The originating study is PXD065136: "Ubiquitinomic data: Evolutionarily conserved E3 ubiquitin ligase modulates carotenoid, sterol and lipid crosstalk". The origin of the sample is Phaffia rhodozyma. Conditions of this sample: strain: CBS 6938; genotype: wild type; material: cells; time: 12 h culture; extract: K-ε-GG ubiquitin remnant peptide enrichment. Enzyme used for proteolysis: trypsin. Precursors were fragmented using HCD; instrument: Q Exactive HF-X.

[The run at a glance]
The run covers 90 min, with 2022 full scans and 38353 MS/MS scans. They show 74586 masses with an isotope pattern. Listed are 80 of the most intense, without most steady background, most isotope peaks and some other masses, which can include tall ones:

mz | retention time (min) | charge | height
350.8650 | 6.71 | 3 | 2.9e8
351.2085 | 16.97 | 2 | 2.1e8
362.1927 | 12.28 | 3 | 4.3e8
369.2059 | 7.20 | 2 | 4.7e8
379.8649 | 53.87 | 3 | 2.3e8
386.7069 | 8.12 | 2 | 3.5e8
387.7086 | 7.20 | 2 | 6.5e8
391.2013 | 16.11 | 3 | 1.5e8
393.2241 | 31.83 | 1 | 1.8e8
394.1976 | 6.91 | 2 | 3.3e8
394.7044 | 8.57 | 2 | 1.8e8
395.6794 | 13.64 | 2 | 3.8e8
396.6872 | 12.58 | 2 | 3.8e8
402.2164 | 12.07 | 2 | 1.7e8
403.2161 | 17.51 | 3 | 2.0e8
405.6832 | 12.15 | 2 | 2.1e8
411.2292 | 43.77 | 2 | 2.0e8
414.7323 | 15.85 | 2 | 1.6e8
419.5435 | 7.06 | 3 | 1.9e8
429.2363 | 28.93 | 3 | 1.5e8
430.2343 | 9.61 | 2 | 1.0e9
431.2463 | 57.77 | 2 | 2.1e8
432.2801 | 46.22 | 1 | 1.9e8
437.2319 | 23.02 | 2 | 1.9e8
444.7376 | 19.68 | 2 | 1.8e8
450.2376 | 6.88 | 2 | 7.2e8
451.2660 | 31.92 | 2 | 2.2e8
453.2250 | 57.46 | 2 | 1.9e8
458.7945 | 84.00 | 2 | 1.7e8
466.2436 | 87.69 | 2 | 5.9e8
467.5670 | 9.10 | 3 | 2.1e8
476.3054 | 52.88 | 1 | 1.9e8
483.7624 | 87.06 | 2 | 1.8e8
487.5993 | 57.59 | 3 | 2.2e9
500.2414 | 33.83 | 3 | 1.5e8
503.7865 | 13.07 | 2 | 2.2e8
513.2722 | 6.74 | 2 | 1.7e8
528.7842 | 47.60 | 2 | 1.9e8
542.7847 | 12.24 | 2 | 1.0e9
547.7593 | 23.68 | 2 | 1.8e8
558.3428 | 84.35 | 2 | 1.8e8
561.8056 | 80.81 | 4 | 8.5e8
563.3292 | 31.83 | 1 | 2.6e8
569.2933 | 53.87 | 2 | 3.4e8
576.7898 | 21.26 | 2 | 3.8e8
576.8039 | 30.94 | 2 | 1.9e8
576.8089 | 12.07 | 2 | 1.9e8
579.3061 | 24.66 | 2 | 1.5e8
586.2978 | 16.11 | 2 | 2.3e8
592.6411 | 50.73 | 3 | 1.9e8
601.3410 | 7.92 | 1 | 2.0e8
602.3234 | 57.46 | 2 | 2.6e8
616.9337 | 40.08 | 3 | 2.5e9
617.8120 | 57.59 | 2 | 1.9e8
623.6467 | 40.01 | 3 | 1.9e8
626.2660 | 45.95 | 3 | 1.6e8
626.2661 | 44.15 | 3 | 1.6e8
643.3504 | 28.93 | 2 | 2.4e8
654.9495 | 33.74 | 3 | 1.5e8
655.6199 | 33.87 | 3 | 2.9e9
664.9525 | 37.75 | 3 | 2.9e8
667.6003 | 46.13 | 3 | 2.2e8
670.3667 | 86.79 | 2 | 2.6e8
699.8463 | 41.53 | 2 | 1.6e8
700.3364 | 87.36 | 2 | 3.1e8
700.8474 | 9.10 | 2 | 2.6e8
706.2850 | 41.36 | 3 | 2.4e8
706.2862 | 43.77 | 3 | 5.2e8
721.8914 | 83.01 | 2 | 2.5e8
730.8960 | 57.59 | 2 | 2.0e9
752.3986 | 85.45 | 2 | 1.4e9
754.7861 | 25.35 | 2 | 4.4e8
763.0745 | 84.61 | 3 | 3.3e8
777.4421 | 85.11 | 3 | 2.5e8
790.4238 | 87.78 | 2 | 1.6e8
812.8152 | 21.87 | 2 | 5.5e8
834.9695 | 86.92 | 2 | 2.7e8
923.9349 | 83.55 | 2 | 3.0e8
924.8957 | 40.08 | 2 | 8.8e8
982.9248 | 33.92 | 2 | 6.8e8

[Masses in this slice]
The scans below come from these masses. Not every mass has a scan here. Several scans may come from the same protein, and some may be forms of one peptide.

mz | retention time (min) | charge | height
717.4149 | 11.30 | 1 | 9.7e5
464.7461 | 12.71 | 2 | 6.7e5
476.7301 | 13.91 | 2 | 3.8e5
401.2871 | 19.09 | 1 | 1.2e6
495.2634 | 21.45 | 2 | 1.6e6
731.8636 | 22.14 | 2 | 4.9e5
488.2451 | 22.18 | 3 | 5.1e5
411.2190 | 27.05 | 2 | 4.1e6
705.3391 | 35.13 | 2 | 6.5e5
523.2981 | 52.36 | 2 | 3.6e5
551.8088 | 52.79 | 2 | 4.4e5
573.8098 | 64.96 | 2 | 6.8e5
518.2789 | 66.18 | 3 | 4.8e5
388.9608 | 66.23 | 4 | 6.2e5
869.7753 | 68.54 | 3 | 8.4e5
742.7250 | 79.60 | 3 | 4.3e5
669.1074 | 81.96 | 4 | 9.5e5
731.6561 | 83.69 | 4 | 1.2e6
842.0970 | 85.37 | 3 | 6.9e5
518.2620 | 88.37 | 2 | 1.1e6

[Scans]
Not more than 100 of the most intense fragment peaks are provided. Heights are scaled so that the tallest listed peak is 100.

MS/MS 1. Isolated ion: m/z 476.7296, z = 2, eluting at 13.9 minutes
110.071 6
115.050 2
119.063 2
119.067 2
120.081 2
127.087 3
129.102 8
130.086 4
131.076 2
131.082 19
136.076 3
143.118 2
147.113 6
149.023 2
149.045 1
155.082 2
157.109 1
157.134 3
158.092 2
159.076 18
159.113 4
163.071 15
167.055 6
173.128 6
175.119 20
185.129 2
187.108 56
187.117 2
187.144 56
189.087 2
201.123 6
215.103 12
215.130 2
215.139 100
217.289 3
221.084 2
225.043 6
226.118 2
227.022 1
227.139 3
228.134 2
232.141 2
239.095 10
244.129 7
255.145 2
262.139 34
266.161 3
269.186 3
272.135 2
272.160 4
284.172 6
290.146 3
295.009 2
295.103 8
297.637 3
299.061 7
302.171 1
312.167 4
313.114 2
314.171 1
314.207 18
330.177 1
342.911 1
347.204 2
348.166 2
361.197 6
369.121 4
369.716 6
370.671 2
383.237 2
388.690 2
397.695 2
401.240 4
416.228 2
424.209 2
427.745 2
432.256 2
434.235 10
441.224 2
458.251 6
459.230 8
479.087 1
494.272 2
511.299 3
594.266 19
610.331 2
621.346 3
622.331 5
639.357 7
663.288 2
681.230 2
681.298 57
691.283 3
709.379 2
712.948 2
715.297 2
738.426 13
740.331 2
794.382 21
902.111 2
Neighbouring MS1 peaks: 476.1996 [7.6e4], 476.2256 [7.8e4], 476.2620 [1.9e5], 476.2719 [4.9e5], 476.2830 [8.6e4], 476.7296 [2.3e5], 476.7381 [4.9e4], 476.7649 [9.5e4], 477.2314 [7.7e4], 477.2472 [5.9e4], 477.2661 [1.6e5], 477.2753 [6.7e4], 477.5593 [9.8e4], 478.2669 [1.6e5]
Best candidate: SALSC[+57.0215]STAR
Reliability: 0.99
Lower-ranked matches: n/a
Source protein: Phospholipid-transporting ATPase (A0A0F7SG86, Phaffia rhodozyma)
Annotation: 131.082 a2 | 157.109 y1-H2O | 158.092 y1-NH3 | 159.076 b2 | 175.119 y1 | 272.160 b3 | 297.637 y5++ | 330.177 y3-NH3 | 347.204 y3 | 388.690 y7-H2O++ | 397.695 y7++ | 416.228 y4-H2O | 424.209 y8-H2O++ | 434.235 y4 | 594.266 y5 | 663.288 y6-H2O | 681.298 y6 | 794.382 y7

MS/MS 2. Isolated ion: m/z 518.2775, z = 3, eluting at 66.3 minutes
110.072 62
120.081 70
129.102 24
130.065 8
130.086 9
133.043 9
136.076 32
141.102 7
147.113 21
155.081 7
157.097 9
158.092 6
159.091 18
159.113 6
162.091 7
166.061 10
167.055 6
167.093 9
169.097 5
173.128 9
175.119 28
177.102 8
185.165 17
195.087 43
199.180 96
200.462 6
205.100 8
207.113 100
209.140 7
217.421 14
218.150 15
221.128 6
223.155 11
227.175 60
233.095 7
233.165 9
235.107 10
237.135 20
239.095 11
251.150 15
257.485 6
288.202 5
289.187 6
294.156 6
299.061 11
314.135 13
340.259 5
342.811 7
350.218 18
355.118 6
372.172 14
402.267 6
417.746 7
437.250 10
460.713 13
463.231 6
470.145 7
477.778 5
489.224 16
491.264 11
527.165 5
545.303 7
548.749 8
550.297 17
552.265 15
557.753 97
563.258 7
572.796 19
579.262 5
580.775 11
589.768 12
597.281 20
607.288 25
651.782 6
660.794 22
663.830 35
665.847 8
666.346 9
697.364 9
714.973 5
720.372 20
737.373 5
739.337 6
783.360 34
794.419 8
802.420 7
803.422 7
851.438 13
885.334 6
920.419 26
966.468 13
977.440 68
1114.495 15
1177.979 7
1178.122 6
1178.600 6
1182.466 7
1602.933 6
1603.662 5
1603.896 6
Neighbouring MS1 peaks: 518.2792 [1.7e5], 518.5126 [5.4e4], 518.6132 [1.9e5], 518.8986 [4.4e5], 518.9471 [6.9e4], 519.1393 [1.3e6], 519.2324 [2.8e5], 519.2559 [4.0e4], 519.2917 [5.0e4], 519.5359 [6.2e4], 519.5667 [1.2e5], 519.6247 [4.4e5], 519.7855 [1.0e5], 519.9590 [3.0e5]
Best candidate: LLLVHGHWC[+57.0215]YVR
Reliability: 0.99
Lower-ranked matches: n/a
Source protein: Phospholipid-transporting ATPase (A0A0F7SG86, Phaffia rhodozyma)
Annotation: 110.072 immonium H | 133.043 immonium C(cam) | 136.076 immonium Y | 158.092 y1-NH3 | 159.091 immonium W | 167.093 int. HG-CO | 175.119 y1 | 195.087 int. HG | 199.180 a2 | 209.140 int. VH-CO | 227.175 b2 | 237.135 int. VH | 294.156 int. VHG | 340.259 b3 | 350.218 int. LVH | 437.250 y3 | 460.713 y6++ | 489.224 y7++ | 557.753 y8++ | 597.281 y4 | 607.288 y9++ | 663.830 y10++ | 720.372 y11++ | 783.360 y5 | 920.419 y6 | 977.440 y7 | 1114.495 y8

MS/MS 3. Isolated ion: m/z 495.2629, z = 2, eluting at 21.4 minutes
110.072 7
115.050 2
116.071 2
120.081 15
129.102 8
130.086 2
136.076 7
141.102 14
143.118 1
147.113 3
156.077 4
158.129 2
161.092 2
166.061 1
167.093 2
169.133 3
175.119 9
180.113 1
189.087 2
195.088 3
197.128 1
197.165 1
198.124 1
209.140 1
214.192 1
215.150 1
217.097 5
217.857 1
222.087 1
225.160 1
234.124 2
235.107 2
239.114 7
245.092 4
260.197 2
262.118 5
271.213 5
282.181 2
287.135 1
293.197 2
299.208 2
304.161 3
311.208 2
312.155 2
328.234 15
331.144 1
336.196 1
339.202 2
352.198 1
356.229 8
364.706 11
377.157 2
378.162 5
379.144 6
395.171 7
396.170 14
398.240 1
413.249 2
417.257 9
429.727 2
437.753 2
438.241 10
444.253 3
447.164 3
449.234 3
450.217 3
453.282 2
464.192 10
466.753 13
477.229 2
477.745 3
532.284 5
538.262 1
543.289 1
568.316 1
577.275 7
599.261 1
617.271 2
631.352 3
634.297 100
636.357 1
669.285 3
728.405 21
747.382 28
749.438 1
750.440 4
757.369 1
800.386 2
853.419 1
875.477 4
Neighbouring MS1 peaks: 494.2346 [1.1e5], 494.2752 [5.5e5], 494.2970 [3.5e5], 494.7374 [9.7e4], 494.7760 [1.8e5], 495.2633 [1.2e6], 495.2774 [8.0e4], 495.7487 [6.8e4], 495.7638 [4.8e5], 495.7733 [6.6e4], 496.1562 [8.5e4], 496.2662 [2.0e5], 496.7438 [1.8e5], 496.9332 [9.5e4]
Best candidate: K[+114.0429]LGLC[+57.0215]ER
Reliability: 0.99
Lower-ranked matches: n/a
Source protein: Chloramphenicol acetyltransferase-like domain (A0A0F7SEV7, Phaffia rhodozyma)
Annotation: 175.119 y1 | 215.150 a1 | 287.135 y2-NH3 | 304.161 y2 | 328.234 a2 | 331.144 int. GLC[+57.0215] | 339.202 b2-NH3 | 356.229 b2 | 413.249 b3 | 447.164 y3-NH3 | 464.192 y3 | 577.275 y4 | 617.271 y5-NH3 | 634.297 y5 | 747.382 y6

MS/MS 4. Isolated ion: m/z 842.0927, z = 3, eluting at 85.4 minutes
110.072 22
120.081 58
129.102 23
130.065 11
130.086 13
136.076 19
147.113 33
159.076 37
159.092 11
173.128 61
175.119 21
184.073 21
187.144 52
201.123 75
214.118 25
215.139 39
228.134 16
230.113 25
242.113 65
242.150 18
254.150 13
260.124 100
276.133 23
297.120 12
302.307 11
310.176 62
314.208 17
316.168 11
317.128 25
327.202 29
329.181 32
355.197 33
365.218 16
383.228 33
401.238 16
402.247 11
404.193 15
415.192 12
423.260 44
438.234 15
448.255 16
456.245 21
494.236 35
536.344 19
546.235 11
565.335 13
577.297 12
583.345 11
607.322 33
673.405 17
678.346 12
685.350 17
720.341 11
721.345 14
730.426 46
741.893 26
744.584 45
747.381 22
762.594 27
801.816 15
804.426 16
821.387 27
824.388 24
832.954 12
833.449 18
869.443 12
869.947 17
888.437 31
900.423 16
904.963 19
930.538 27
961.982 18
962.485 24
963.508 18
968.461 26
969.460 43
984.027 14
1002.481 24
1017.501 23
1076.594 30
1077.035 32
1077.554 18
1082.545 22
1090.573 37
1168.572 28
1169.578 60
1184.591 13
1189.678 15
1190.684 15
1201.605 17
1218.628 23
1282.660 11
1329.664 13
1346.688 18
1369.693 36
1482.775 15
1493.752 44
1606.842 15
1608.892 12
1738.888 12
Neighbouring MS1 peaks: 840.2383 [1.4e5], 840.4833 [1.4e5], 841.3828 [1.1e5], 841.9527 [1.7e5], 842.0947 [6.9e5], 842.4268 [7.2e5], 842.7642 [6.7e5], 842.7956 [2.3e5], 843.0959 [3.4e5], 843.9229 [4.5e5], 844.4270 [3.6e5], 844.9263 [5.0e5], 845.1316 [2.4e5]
Best candidate: TGTLTQNAMIFQQC[+57.0215]SIGHIIYK
Reliability: 0.99
Lower-ranked matches: n/a
Source protein: Phospholipid-transporting ATPase (A0A0F7SG86, Phaffia rhodozyma)
Annotation: 110.072 immonium H | 120.081 immonium F | 129.102 y1-H2O | 130.086 y1-NH3 | 136.076 immonium Y | 147.113 y1 | 159.076 b2 | 242.113 b3-H2O | 260.124 b3 | 310.176 y2 | 316.168 int. AMI | 317.128 int. NAM | 355.197 b4-H2O | 404.193 int. FQQ | 415.192 int. TQNA | 423.260 y3 | 456.245 b5-H2O | 536.344 y4 | 673.405 y5 | 730.426 y6 | 747.381 y12++ | 869.443 y14++ | 869.947 y14++ M+1 | 900.423 b9-H2O | 904.963 y15++ | 930.538 y8 | 961.982 y16++ | 962.485 y16++ M+1 | 1017.501 y17-NH3++ | 1090.573 y9 | 1201.605 y10-NH3 | 1218.628 y10 | 1329.664 y11-NH3 | 1346.688 y11 | 1493.752 y12 | 1606.842 y13

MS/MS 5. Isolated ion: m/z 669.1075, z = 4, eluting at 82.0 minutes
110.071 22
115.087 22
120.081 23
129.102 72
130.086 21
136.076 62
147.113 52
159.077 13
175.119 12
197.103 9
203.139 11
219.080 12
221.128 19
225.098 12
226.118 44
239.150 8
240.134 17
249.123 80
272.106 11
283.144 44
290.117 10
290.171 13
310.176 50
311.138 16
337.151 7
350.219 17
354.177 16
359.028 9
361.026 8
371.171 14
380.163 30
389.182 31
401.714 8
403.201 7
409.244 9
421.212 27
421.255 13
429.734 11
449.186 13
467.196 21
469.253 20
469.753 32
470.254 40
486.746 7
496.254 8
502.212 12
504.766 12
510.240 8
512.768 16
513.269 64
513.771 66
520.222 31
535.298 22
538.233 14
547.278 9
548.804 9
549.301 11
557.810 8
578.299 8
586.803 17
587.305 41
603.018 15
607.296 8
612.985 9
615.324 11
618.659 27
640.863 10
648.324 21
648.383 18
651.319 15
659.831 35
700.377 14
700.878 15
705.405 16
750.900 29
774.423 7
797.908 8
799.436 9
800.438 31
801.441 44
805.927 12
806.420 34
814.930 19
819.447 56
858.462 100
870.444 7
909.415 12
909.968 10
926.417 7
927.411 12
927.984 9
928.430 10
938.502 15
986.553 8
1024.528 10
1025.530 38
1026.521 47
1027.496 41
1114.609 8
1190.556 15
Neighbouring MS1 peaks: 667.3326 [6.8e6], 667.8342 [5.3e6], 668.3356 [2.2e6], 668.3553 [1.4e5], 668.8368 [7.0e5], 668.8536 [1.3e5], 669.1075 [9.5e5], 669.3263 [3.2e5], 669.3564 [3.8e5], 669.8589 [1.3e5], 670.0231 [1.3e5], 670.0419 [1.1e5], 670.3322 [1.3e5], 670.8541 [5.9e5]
Best candidate: IVHANIGNPQQTGLDQKPITWWR selected as M+1
Reliability: 0.99
Lower-ranked matches: n/a
Source protein: Glutamate pyruvate transaminase (A0A0F7SS72, Phaffia rhodozyma)
Annotation: 110.071 immonium H | 175.119 y1 | 350.219 b3 | 354.177 int. PQQ | 401.714 b8-NH3++ | 421.255 b4 | 429.734 y6++ | 535.298 b5 | 547.278 y3 | 548.804 y8-H2O++ | 549.301 y8-NH3++ | 557.810 y8++ | 578.299 b11-NH3++ | 615.324 y9++ | 618.659 y15+++ | 648.324 y4 | 648.383 b6 | 700.377 y11++ | 700.878 y11++ M+1 | 705.405 b7 | 750.900 y12++ | 801.441 b8-H2O | 805.927 y13-H2O++ | 806.420 y13-NH3++ | 814.930 y13++ | 819.447 b8 | 858.462 y6 | 870.444 y14-NH3++ | 986.553 y7 | 1114.609 y8

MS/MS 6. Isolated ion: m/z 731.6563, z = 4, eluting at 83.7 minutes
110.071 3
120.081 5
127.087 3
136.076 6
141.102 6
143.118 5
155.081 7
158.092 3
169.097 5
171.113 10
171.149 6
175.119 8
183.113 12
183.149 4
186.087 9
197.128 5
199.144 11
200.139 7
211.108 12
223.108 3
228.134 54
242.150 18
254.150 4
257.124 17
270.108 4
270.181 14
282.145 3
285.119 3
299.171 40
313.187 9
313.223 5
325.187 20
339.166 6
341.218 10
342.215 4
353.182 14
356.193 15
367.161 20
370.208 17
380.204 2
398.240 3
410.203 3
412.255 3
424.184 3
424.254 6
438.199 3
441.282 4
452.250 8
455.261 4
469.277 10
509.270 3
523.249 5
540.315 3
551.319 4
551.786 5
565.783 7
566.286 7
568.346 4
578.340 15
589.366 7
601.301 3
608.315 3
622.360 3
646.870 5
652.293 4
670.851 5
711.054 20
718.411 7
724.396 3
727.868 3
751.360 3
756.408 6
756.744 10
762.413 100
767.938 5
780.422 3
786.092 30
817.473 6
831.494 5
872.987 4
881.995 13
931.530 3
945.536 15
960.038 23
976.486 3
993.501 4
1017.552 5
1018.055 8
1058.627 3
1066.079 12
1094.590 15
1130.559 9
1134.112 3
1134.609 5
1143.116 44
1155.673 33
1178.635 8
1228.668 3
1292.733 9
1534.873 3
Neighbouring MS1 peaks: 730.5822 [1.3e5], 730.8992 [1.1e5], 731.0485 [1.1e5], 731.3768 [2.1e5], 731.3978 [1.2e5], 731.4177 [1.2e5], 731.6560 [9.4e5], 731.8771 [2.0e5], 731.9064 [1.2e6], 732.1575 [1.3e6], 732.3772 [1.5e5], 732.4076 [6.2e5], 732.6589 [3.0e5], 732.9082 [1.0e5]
Best candidate: LNAAVVAPGPDGVEVK[+114.0429]HPINLETSLLR
Reliability: 0.99
Lower-ranked matches: n/a
Source protein: Phospholipid-transporting ATPase (A0A0F7SG86, Phaffia rhodozyma)
Annotation: 110.071 immonium H | 127.087 int. PG-CO | 141.102 int. AP-CO | 143.118 int. AV-CO | 155.081 int. PG | 158.092 y1-NH3 | 169.097 int. AP | 171.113 int. AV | 171.149 int. VV-CO | 175.119 y1 | 186.087 int. NA | 199.144 int. VV | 200.139 a2 | 211.108 b2-NH3 | 228.134 b2 | 242.150 int. AAV | 257.124 int. NAA | 270.108 int. GPD | 270.181 int. AVV | 282.145 b3-NH3 | 299.171 b3 | 325.187 int. PIN | 341.218 int. INL | 342.215 a4 | 353.182 b4-NH3 | 356.193 int. NAAV | 367.161 int. PGPD | 370.208 b4 | 380.204 int. K[+114.0429]H | 424.184 int. PGPDG | 441.282 a5 | 452.250 b5-NH3 | 469.277 b5 | 523.249 int. PGPDGV | 551.319 b6-NH3 | 568.346 b6 | 578.340 y10++ | 589.366 y5 | 608.315 int. EVK[+114.0429]H | 622.360 b7-NH3 | 646.870 y11++ | 711.054 y18+++ | 718.411 y6 | 762.413 y20+++ | 767.938 y12++ | 786.092 y21+++ | 817.473 y13++ | 831.494 y7 | 872.987 y14-H2O++ | 881.995 y14++ | 931.530 y15++ | 945.536 y8 | 960.038 y16++ | 1017.552 y17++ | 1018.055 y17++ M+1 | 1058.627 y9 | 1066.079 y18++ | 1094.590 y19++ | 1134.112 y20-H2O++ | 1134.609 y20-NH3++ | 1143.116 y20++ | 1155.673 y10 | 1178.635 y21++ | 1292.733 y11 | 1534.873 y12

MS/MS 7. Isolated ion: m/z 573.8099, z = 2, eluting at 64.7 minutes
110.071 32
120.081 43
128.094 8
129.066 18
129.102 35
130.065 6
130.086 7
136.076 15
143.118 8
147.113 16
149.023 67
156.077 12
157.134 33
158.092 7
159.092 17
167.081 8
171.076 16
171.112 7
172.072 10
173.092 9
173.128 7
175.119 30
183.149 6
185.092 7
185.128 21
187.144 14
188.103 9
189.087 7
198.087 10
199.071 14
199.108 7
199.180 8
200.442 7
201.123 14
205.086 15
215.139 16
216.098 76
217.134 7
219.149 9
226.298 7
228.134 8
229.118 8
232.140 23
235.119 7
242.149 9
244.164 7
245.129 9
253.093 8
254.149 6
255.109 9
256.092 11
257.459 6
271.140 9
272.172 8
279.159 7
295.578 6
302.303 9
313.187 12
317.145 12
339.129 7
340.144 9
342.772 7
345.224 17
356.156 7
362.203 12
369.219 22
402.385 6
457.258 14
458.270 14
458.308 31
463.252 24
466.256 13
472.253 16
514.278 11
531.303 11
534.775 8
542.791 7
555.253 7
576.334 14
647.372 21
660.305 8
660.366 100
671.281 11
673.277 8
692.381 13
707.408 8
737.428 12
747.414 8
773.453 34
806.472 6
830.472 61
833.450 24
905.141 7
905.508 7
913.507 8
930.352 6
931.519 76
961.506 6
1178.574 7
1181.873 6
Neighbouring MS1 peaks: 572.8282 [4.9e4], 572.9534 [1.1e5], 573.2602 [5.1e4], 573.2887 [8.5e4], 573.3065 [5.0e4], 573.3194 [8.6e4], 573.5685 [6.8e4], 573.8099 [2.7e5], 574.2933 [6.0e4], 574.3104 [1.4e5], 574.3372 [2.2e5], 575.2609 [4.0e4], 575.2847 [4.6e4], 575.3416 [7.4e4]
Best candidate: TNTGLSDIIGR
Reliability: 0.99
Lower-ranked matches: n/a
Source protein: Phospholipid-transporting ATPase (A0A0F7SG86, Phaffia rhodozyma)
Annotation: 158.092 y1-NH3 | 175.119 y1 | 188.103 a2 | 198.087 b2-H2O | 199.071 b2-NH3 | 216.098 b2 | 232.140 y2 | 317.145 b3 | 345.224 y3 | 356.156 b4-H2O | 457.258 y9-H2O++ | 458.308 y4 | 514.278 y10-H2O++ | 660.366 y6 | 773.453 y7 | 830.472 y8 | 913.507 y9-H2O | 931.519 y9

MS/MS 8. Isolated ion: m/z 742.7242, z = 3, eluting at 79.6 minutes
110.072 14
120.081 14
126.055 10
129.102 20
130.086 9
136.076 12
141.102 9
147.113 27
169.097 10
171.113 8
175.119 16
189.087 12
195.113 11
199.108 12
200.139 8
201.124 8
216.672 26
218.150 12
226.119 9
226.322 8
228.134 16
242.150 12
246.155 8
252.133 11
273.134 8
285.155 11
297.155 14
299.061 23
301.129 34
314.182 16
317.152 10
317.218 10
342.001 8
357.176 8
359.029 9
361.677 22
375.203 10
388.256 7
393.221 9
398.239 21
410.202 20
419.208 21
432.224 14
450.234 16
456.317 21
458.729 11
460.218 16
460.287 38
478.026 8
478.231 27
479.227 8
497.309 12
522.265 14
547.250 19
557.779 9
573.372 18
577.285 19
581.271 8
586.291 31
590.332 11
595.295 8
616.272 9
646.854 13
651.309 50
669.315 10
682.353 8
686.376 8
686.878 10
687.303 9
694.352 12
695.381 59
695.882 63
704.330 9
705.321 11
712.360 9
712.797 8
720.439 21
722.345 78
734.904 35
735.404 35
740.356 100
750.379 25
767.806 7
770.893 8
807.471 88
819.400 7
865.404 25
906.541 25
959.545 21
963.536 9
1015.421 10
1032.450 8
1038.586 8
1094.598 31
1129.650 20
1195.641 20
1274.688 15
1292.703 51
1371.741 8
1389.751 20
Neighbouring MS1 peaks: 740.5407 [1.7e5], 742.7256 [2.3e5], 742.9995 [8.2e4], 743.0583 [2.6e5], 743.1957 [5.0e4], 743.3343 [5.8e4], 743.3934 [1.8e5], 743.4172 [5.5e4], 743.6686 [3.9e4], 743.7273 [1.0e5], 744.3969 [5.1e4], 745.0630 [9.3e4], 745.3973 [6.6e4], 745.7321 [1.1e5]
Best candidate: QPAPTSSAPPPTGMVSFLK[+114.0429]AK
Reliability: 0.99
Lower-ranked matches: n/a
Source protein: Chloramphenicol acetyltransferase-like domain (A0A0F7SEV7, Phaffia rhodozyma)
Annotation: 120.081 immonium F | 129.102 y1-H2O | 130.086 y1-NH3 | 141.102 int. PA-CO | 147.113 y1 | 169.097 int. PA | 171.113 int. PT-CO | 189.087 int. TS | 195.113 int. PP | 199.108 int. PT | 200.139 y2-H2O | 201.124 y2-NH3 | 218.150 y2 | 226.119 b2 | 297.155 b3 | 314.182 int. K[+114.0429]A | 357.176 int. APTS | 450.234 int. PPPTG | 460.287 y3 | 478.231 b5-NH3 | 573.372 y4 | 581.271 int. PPPTGM | 590.332 int. SFLK[+114.0429] | 646.854 y11++ | 651.309 b7-H2O | 669.315 b7 | 686.376 y12-H2O++ | 686.878 y12-H2O++ M+1 | 695.381 y12++ | 695.882 y12++ M+1 | 712.360 a8 | 720.439 y5 | 722.345 b8-H2O | 734.904 y13-H2O++ | 735.404 y13-H2O++ M+1 | 740.356 b8 | 807.471 y6 | 819.400 b9-H2O | 906.541 y7 | 1094.598 y9 | 1195.641 y10 | 1274.688 y11-H2O | 1292.703 y11 | 1371.741 y12-H2O | 1389.751 y12

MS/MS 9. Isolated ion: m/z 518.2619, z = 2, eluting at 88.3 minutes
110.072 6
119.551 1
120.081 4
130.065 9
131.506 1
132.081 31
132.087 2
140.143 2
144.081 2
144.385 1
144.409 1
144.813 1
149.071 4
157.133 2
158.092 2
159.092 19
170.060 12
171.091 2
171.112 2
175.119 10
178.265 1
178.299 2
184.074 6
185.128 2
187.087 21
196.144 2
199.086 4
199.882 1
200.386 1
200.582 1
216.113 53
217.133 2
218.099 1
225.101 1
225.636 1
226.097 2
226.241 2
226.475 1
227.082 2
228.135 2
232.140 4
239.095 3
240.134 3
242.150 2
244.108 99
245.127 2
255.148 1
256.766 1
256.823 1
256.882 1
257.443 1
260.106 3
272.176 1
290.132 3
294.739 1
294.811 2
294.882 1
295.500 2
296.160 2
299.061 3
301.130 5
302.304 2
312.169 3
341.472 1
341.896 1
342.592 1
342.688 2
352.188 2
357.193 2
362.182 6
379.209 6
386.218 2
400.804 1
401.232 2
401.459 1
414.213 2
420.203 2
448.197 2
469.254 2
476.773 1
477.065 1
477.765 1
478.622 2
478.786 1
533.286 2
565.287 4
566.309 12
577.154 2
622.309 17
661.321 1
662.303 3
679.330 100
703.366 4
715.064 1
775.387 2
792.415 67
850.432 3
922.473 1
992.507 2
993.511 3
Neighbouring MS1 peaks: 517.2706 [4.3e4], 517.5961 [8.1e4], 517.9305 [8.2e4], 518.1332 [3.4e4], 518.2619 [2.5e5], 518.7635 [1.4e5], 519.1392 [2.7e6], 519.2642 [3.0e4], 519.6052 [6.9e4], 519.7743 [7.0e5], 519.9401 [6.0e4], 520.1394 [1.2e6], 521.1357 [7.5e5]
Best candidate: GWLGGWFGR
Reliability: 0.99
Lower-ranked matches: n/a
Source protein: Signal recognition particle subunit SRP68 (A0A0F7STF3, Phaffia rhodozyma)
Annotation: 120.081 immonium F | 158.092 y1-NH3 | 159.092 immonium W | 171.112 int. LG | 175.119 y1 | 216.113 a2 | 226.097 b2-H2O | 228.135 int. LGG | 232.140 y2 | 244.108 b2 | 301.130 int. GGW | 357.193 b3 | 362.182 y3-NH3 | 379.209 y3 | 386.218 a4 | 414.213 b4 | 448.197 int. GGWF | 565.287 y4 | 622.309 y5 | 662.303 y6-NH3 | 679.330 y6 | 775.387 y7-NH3 | 792.415 y7

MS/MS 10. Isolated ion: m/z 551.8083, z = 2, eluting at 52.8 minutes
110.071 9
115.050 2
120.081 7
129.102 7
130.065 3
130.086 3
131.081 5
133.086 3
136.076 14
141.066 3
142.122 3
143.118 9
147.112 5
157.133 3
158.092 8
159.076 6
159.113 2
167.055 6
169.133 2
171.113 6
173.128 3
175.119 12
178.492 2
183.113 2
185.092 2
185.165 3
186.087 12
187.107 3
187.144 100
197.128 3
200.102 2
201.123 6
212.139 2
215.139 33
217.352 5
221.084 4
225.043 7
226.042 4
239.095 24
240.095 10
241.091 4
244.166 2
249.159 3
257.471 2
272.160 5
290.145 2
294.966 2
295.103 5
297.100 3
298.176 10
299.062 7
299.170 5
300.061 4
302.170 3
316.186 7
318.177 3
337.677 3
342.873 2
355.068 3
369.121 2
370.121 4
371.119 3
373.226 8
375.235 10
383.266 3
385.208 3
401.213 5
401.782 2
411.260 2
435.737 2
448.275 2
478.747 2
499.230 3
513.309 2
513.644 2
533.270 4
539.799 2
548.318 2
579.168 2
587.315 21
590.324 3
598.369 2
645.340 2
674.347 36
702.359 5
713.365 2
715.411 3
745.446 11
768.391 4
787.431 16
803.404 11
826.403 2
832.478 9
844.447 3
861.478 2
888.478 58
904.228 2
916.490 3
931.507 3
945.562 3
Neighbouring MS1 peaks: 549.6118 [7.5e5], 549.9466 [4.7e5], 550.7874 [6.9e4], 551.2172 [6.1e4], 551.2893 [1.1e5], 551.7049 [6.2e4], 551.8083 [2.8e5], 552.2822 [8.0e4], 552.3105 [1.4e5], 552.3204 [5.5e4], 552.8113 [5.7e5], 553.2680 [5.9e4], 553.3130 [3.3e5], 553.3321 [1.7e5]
Best candidate: TITLSPDTVR
Reliability: 0.99
Lower-ranked matches: n/a
Source protein: Chloramphenicol acetyltransferase-like domain (A0A0F7SEV7, Phaffia rhodozyma)
Annotation: 158.092 y1-NH3 | 173.128 int. LS-CO | 175.119 y1 | 183.113 int. LS-H2O | 185.092 int. SP | 187.144 a2 | 197.128 b2-H2O | 201.123 int. LS | 215.139 b2 | 298.176 b3-H2O | 302.170 int. TLS | 316.186 b3 | 337.677 y6++ | 375.235 y3 | 411.260 b4-H2O | 435.737 y8-H2O++ | 587.315 y5 | 674.347 y6 | 787.431 y7 | 888.478 y8

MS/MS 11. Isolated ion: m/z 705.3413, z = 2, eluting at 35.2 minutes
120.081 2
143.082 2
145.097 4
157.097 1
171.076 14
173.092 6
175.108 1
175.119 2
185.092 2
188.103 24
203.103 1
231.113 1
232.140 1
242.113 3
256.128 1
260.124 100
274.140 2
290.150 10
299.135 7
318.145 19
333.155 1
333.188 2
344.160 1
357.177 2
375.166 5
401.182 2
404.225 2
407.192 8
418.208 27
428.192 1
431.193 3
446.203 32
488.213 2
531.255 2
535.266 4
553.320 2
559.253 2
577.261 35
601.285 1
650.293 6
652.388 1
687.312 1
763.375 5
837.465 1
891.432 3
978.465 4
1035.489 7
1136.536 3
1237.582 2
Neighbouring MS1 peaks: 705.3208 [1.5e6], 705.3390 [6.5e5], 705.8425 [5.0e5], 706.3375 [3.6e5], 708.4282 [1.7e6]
Best candidate: TATTGSQIDMATGR
Reliability: 0.90
Lower-ranked matches: n/a
Source protein: Phospholipid-transporting ATPase (A0A0F7SG86, Phaffia rhodozyma)
Annotation: 145.097 a2 | 173.092 b2 | 175.119 y1 | 232.140 y2 | 256.128 b3-H2O | 274.140 b3 | 333.188 y3 | 357.177 b4-H2O | 404.225 y4 | 535.266 y5 | 650.293 y6 | 763.375 y7 | 891.432 y8 | 978.465 y9 | 1035.489 y10 | 1136.536 y11 | 1237.582 y12

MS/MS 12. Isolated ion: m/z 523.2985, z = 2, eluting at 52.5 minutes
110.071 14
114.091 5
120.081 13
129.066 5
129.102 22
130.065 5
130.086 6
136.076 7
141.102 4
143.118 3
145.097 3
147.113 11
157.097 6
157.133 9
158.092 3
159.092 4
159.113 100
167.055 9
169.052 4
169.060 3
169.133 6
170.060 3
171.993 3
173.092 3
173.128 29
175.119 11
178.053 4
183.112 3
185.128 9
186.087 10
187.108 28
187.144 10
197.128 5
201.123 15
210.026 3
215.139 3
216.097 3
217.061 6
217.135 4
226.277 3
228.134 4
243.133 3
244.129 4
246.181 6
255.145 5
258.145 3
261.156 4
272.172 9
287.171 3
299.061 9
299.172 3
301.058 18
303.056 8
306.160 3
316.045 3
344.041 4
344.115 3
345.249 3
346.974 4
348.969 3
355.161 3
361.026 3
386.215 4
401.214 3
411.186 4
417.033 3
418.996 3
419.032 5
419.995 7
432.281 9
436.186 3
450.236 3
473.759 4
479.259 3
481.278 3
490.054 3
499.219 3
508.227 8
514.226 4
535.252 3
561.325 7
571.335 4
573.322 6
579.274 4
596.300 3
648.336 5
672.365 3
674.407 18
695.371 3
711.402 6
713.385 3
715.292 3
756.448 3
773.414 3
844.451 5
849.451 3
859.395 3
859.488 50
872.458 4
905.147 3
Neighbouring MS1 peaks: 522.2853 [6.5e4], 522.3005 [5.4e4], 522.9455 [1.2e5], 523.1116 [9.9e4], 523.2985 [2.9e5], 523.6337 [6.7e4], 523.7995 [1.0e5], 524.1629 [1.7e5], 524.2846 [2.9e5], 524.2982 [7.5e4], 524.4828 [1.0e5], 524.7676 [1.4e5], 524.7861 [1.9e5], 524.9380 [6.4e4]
Best candidate: SVGQLESVVK
Reliability: 0.99
Lower-ranked matches: n/a
Source protein: Signal recognition particle subunit SRP68 (A0A0F7STF3, Phaffia rhodozyma)
Annotation: 129.102 y1-H2O | 130.086 y1-NH3 | 147.113 y1 | 159.113 a2 | 187.108 b2 | 244.129 b3 | 246.181 y2 | 299.172 int. GQL | 345.249 y3 | 355.161 b4-NH3 | 432.281 y4 | 561.325 y5 | 596.300 b6-H2O | 674.407 y6 | 859.488 y8

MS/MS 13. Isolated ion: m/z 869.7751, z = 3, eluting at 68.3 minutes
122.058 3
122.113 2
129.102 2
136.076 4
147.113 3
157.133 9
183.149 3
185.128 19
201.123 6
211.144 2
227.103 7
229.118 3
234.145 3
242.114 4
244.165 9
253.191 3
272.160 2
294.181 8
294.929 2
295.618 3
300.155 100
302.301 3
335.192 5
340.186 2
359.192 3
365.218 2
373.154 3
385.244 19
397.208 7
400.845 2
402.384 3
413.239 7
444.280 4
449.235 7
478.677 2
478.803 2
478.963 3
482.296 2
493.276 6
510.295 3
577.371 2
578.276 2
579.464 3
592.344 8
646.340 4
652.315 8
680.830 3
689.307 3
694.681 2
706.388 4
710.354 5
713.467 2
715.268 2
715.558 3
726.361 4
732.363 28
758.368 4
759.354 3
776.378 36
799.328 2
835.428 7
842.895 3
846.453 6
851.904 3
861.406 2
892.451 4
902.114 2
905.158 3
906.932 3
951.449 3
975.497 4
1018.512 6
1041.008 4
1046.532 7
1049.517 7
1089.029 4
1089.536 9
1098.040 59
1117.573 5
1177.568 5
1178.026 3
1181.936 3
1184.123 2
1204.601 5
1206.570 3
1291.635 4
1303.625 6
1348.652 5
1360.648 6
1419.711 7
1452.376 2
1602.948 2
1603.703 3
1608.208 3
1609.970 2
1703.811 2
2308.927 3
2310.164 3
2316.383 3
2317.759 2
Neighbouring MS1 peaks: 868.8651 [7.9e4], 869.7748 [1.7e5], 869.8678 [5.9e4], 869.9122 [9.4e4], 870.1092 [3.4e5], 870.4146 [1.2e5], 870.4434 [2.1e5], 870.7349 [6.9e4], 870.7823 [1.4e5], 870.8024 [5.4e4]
Best candidate: LADLPPVAQVNEGPGMK[+114.0429]PTENTSK
Reliability: 0.99
Lower-ranked matches: n/a
Source protein: Phospholipid-transporting ATPase (A0A0F7SG86, Phaffia rhodozyma)
Annotation: 129.102 y1-H2O | 147.113 y1 | 157.133 a2 | 183.149 int. LP-CO | 185.128 b2 | 201.123 int. DL-CO | 211.144 int. LP | 229.118 int. DL | 234.145 y2 | 272.160 a3 | 294.181 int. PPV | 300.155 b3 | 335.192 y3 | 365.218 int. PPVA | 385.244 a4 | 397.208 int. ADLP | 413.239 b4 | 449.235 y4 | 482.296 a5 | 493.276 int. PPVAQ | 510.295 b5 | 578.276 y5 | 592.344 int. PPVAQV | 652.315 y11++ | 680.830 y12++ | 726.361 int. PGMK[+114.0429]PT | 758.368 y7-H2O | 759.354 y7-NH3 | 776.378 y7 | 842.895 y15-H2O++ | 851.904 y15++ | 906.932 y16-H2O++ | 951.449 y17++ | 1018.512 y8 | 1041.008 y19-NH3++ | 1049.517 y19++ | 1089.029 y20-H2O++ | 1089.536 y20-NH3++ | 1098.040 y20++ | 1206.570 y10 | 1303.625 y11 | 1360.648 y12

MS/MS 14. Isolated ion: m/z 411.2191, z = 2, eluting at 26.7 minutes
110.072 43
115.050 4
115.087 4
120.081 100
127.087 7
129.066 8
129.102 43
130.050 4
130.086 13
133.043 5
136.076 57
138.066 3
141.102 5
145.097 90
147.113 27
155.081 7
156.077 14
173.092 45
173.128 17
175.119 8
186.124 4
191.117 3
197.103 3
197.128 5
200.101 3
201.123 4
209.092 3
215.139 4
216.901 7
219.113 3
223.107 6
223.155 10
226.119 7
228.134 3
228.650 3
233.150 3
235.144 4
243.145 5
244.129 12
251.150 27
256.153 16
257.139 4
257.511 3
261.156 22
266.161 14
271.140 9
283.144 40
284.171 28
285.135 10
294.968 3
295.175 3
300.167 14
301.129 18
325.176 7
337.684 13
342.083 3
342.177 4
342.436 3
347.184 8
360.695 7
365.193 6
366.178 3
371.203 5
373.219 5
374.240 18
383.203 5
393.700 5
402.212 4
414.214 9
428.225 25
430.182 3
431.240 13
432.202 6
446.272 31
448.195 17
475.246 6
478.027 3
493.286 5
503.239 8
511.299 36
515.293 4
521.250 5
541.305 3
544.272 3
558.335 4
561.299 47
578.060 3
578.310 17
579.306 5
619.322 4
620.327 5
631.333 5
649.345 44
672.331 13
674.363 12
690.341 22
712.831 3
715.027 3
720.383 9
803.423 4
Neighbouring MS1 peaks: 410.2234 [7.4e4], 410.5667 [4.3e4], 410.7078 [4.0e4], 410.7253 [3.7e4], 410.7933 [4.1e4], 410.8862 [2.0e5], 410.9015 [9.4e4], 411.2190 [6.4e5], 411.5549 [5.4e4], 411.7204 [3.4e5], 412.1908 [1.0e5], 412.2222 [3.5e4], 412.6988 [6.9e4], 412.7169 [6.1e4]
Best candidate: TAAFFHK
Reliability: 0.99
Lower-ranked matches: n/a
Source protein: Phospholipid-transporting ATPase (A0A0F7SG86, Phaffia rhodozyma)
Annotation: 110.072 immonium H | 120.081 immonium F | 129.102 y1-H2O | 130.086 y1-NH3 | 145.097 a2 | 147.113 y1 | 155.081 b2-H2O | 173.092 b2 | 226.119 b3-H2O | 244.129 b3 | 266.161 y2-H2O | 284.171 y2 | 325.176 y5++ | 360.695 y6++ | 366.178 int. AFF | 402.212 precursor-H2O++ | 414.214 y3-NH3 | 431.240 y3 | 432.202 int. FFH | 503.239 int. AFFH | 578.310 y4 | 649.345 y5 | 720.383 y6

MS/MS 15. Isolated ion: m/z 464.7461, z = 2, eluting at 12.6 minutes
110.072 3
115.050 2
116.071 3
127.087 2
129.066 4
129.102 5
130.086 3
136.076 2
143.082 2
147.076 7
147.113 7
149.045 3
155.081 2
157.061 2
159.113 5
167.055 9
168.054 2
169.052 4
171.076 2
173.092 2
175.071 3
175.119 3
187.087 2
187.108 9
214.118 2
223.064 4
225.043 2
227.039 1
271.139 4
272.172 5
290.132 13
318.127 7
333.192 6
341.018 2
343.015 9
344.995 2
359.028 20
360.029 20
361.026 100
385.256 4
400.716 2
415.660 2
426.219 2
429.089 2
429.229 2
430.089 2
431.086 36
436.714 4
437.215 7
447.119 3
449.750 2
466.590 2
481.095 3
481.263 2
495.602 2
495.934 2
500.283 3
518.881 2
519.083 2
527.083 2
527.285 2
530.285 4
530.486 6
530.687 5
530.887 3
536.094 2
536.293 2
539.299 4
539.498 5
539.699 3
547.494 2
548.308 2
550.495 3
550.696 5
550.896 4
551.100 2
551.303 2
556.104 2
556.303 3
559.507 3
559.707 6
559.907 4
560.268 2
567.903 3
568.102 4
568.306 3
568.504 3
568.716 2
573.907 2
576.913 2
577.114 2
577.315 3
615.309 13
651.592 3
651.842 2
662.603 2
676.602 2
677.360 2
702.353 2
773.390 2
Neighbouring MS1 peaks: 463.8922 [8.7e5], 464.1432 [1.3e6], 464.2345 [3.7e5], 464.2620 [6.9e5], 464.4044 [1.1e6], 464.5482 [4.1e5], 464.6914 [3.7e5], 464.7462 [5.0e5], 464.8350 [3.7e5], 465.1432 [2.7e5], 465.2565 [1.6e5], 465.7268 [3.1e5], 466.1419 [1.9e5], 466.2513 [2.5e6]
Best candidate: AK[+114.0429]DDIPR
Reliability: 0.90
Lower-ranked matches: n/a
Source protein: Phospholipid-transporting ATPase (A0A0F7SG86, Phaffia rhodozyma)
Annotation: 175.119 y1 | 272.172 y2 | 385.256 y3 | 429.229 y6++ | 500.283 y4 | 615.309 y5

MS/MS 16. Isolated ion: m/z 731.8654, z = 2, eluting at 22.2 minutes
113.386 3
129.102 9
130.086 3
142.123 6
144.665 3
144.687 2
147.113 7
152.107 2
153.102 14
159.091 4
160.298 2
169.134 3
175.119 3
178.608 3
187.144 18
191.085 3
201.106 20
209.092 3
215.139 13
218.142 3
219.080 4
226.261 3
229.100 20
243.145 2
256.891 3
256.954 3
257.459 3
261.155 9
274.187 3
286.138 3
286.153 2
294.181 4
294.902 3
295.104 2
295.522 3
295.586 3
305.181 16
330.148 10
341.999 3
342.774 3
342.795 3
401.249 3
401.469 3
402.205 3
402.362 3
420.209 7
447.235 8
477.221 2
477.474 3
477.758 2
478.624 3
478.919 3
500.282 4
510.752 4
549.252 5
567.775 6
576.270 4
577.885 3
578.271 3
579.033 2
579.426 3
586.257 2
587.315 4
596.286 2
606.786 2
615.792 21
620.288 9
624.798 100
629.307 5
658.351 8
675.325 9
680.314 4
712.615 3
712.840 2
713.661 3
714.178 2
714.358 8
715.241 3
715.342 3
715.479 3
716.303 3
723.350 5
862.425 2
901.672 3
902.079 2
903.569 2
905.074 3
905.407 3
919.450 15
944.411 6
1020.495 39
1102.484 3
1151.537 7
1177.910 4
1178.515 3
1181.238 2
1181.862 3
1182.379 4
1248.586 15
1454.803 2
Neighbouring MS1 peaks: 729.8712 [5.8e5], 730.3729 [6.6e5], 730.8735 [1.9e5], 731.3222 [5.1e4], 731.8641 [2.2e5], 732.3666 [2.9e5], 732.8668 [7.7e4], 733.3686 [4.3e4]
Best candidate: LTPMTGK[+114.0429]AEDGTK
Reliability: 0.99
Lower-ranked matches: n/a
Source protein: Chloramphenicol acetyltransferase-like domain (A0A0F7SEV7, Phaffia rhodozyma)
Annotation: 129.102 y1-H2O | 130.086 y1-NH3 | 147.113 y1 | 187.144 a2 | 201.106 int. PM-CO | 215.139 b2 | 229.100 int. PM | 294.181 b3-H2O | 305.181 y3 | 330.148 int. TPM | 420.209 y4 | 510.752 y9++ | 549.252 y5 | 576.270 y10++ | 615.792 y11-H2O++ | 620.288 y6 | 624.798 y11++ | 629.307 int. PMTGK[+114.0429] | 675.325 y12++ | 723.350 precursor-NH3++ | 862.425 y7 | 919.450 y8 | 1020.495 y9 | 1151.537 y10 | 1248.586 y11

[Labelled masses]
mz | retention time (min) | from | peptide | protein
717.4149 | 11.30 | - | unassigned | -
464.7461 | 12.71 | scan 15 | AK[+114.0429]DDIPR | Phospholipid-transporting ATPase (A0A0F7SG86)
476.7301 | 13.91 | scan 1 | SALSC[+57.0215]STAR | Phospholipid-transporting ATPase (A0A0F7SG86)
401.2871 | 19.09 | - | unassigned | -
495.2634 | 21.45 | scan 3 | K[+114.0429]LGLC[+57.0215]ER | Chloramphenicol acetyltransferase-like domain (A0A0F7SEV7)
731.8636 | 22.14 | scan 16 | LTPMTGK[+114.0429]AEDGTK | Chloramphenicol acetyltransferase-like domain (A0A0F7SEV7)
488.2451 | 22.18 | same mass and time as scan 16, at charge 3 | LTPMTGK[+114.0429]AEDGTK | Chloramphenicol acetyltransferase-like domain (A0A0F7SEV7)
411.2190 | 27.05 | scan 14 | TAAFFHK | Phospholipid-transporting ATPase (A0A0F7SG86)
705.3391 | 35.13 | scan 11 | TATTGSQIDMATGR | Phospholipid-transporting ATPase (A0A0F7SG86)
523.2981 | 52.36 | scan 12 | SVGQLESVVK | Signal recognition particle subunit SRP68 (A0A0F7STF3)
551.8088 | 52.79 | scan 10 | TITLSPDTVR | Chloramphenicol acetyltransferase-like domain (A0A0F7SEV7)
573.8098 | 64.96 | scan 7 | TNTGLSDIIGR | Phospholipid-transporting ATPase (A0A0F7SG86)
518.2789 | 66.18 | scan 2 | LLLVHGHWC[+57.0215]YVR | Phospholipid-transporting ATPase (A0A0F7SG86)
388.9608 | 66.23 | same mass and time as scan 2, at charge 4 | LLLVHGHWC[+57.0215]YVR | Phospholipid-transporting ATPase (A0A0F7SG86)
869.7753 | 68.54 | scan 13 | LADLPPVAQVNEGPGMK[+114.0429]PTENTSK | Phospholipid-transporting ATPase (A0A0F7SG86)
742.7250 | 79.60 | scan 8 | QPAPTSSAPPPTGMVSFLK[+114.0429]AK | Chloramphenicol acetyltransferase-like domain (A0A0F7SEV7)
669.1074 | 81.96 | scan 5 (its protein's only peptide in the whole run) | IVHANIGNPQQTGLDQKPITWWR selected as M+1 | Glutamate pyruvate transaminase (A0A0F7SS72) (rests on one peptide)
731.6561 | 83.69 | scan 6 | LNAAVVAPGPDGVEVK[+114.0429]HPINLETSLLR | Phospholipid-transporting ATPase (A0A0F7SG86)
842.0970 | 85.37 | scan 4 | TGTLTQNAMIFQQC[+57.0215]SIGHIIYK | Phospholipid-transporting ATPase (A0A0F7SG86)
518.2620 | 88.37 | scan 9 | GWLGGWFGR | Signal recognition particle subunit SRP68 (A0A0F7STF3)

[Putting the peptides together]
- Scans 1, 2, 4, 6, 7, 11, 13, 14 and 15: 9 peptides of Phospholipid-transporting ATPase (A0A0F7SG86, Phaffia rhodozyma). These scans cover residues 10-16, 316-324, 339-365, 528-549, 554-577, 603-609, 939-949, 1062-1073 and 1367-1380 of its 1457 residues.
- Scans 3, 8, 10 and 16: 4 peptides of Chloramphenicol acetyltransferase-like domain (A0A0F7SEV7, Phaffia rhodozyma). These scans cover residues 8-14, 134-146, 273-282 and 402-422 of its 531 residues.
- Scans 9 and 12: 2 peptides of Signal recognition particle subunit SRP68 (A0A0F7STF3, Phaffia rhodozyma). These scans cover residues 554-563 and 642-650 of its 651 residues.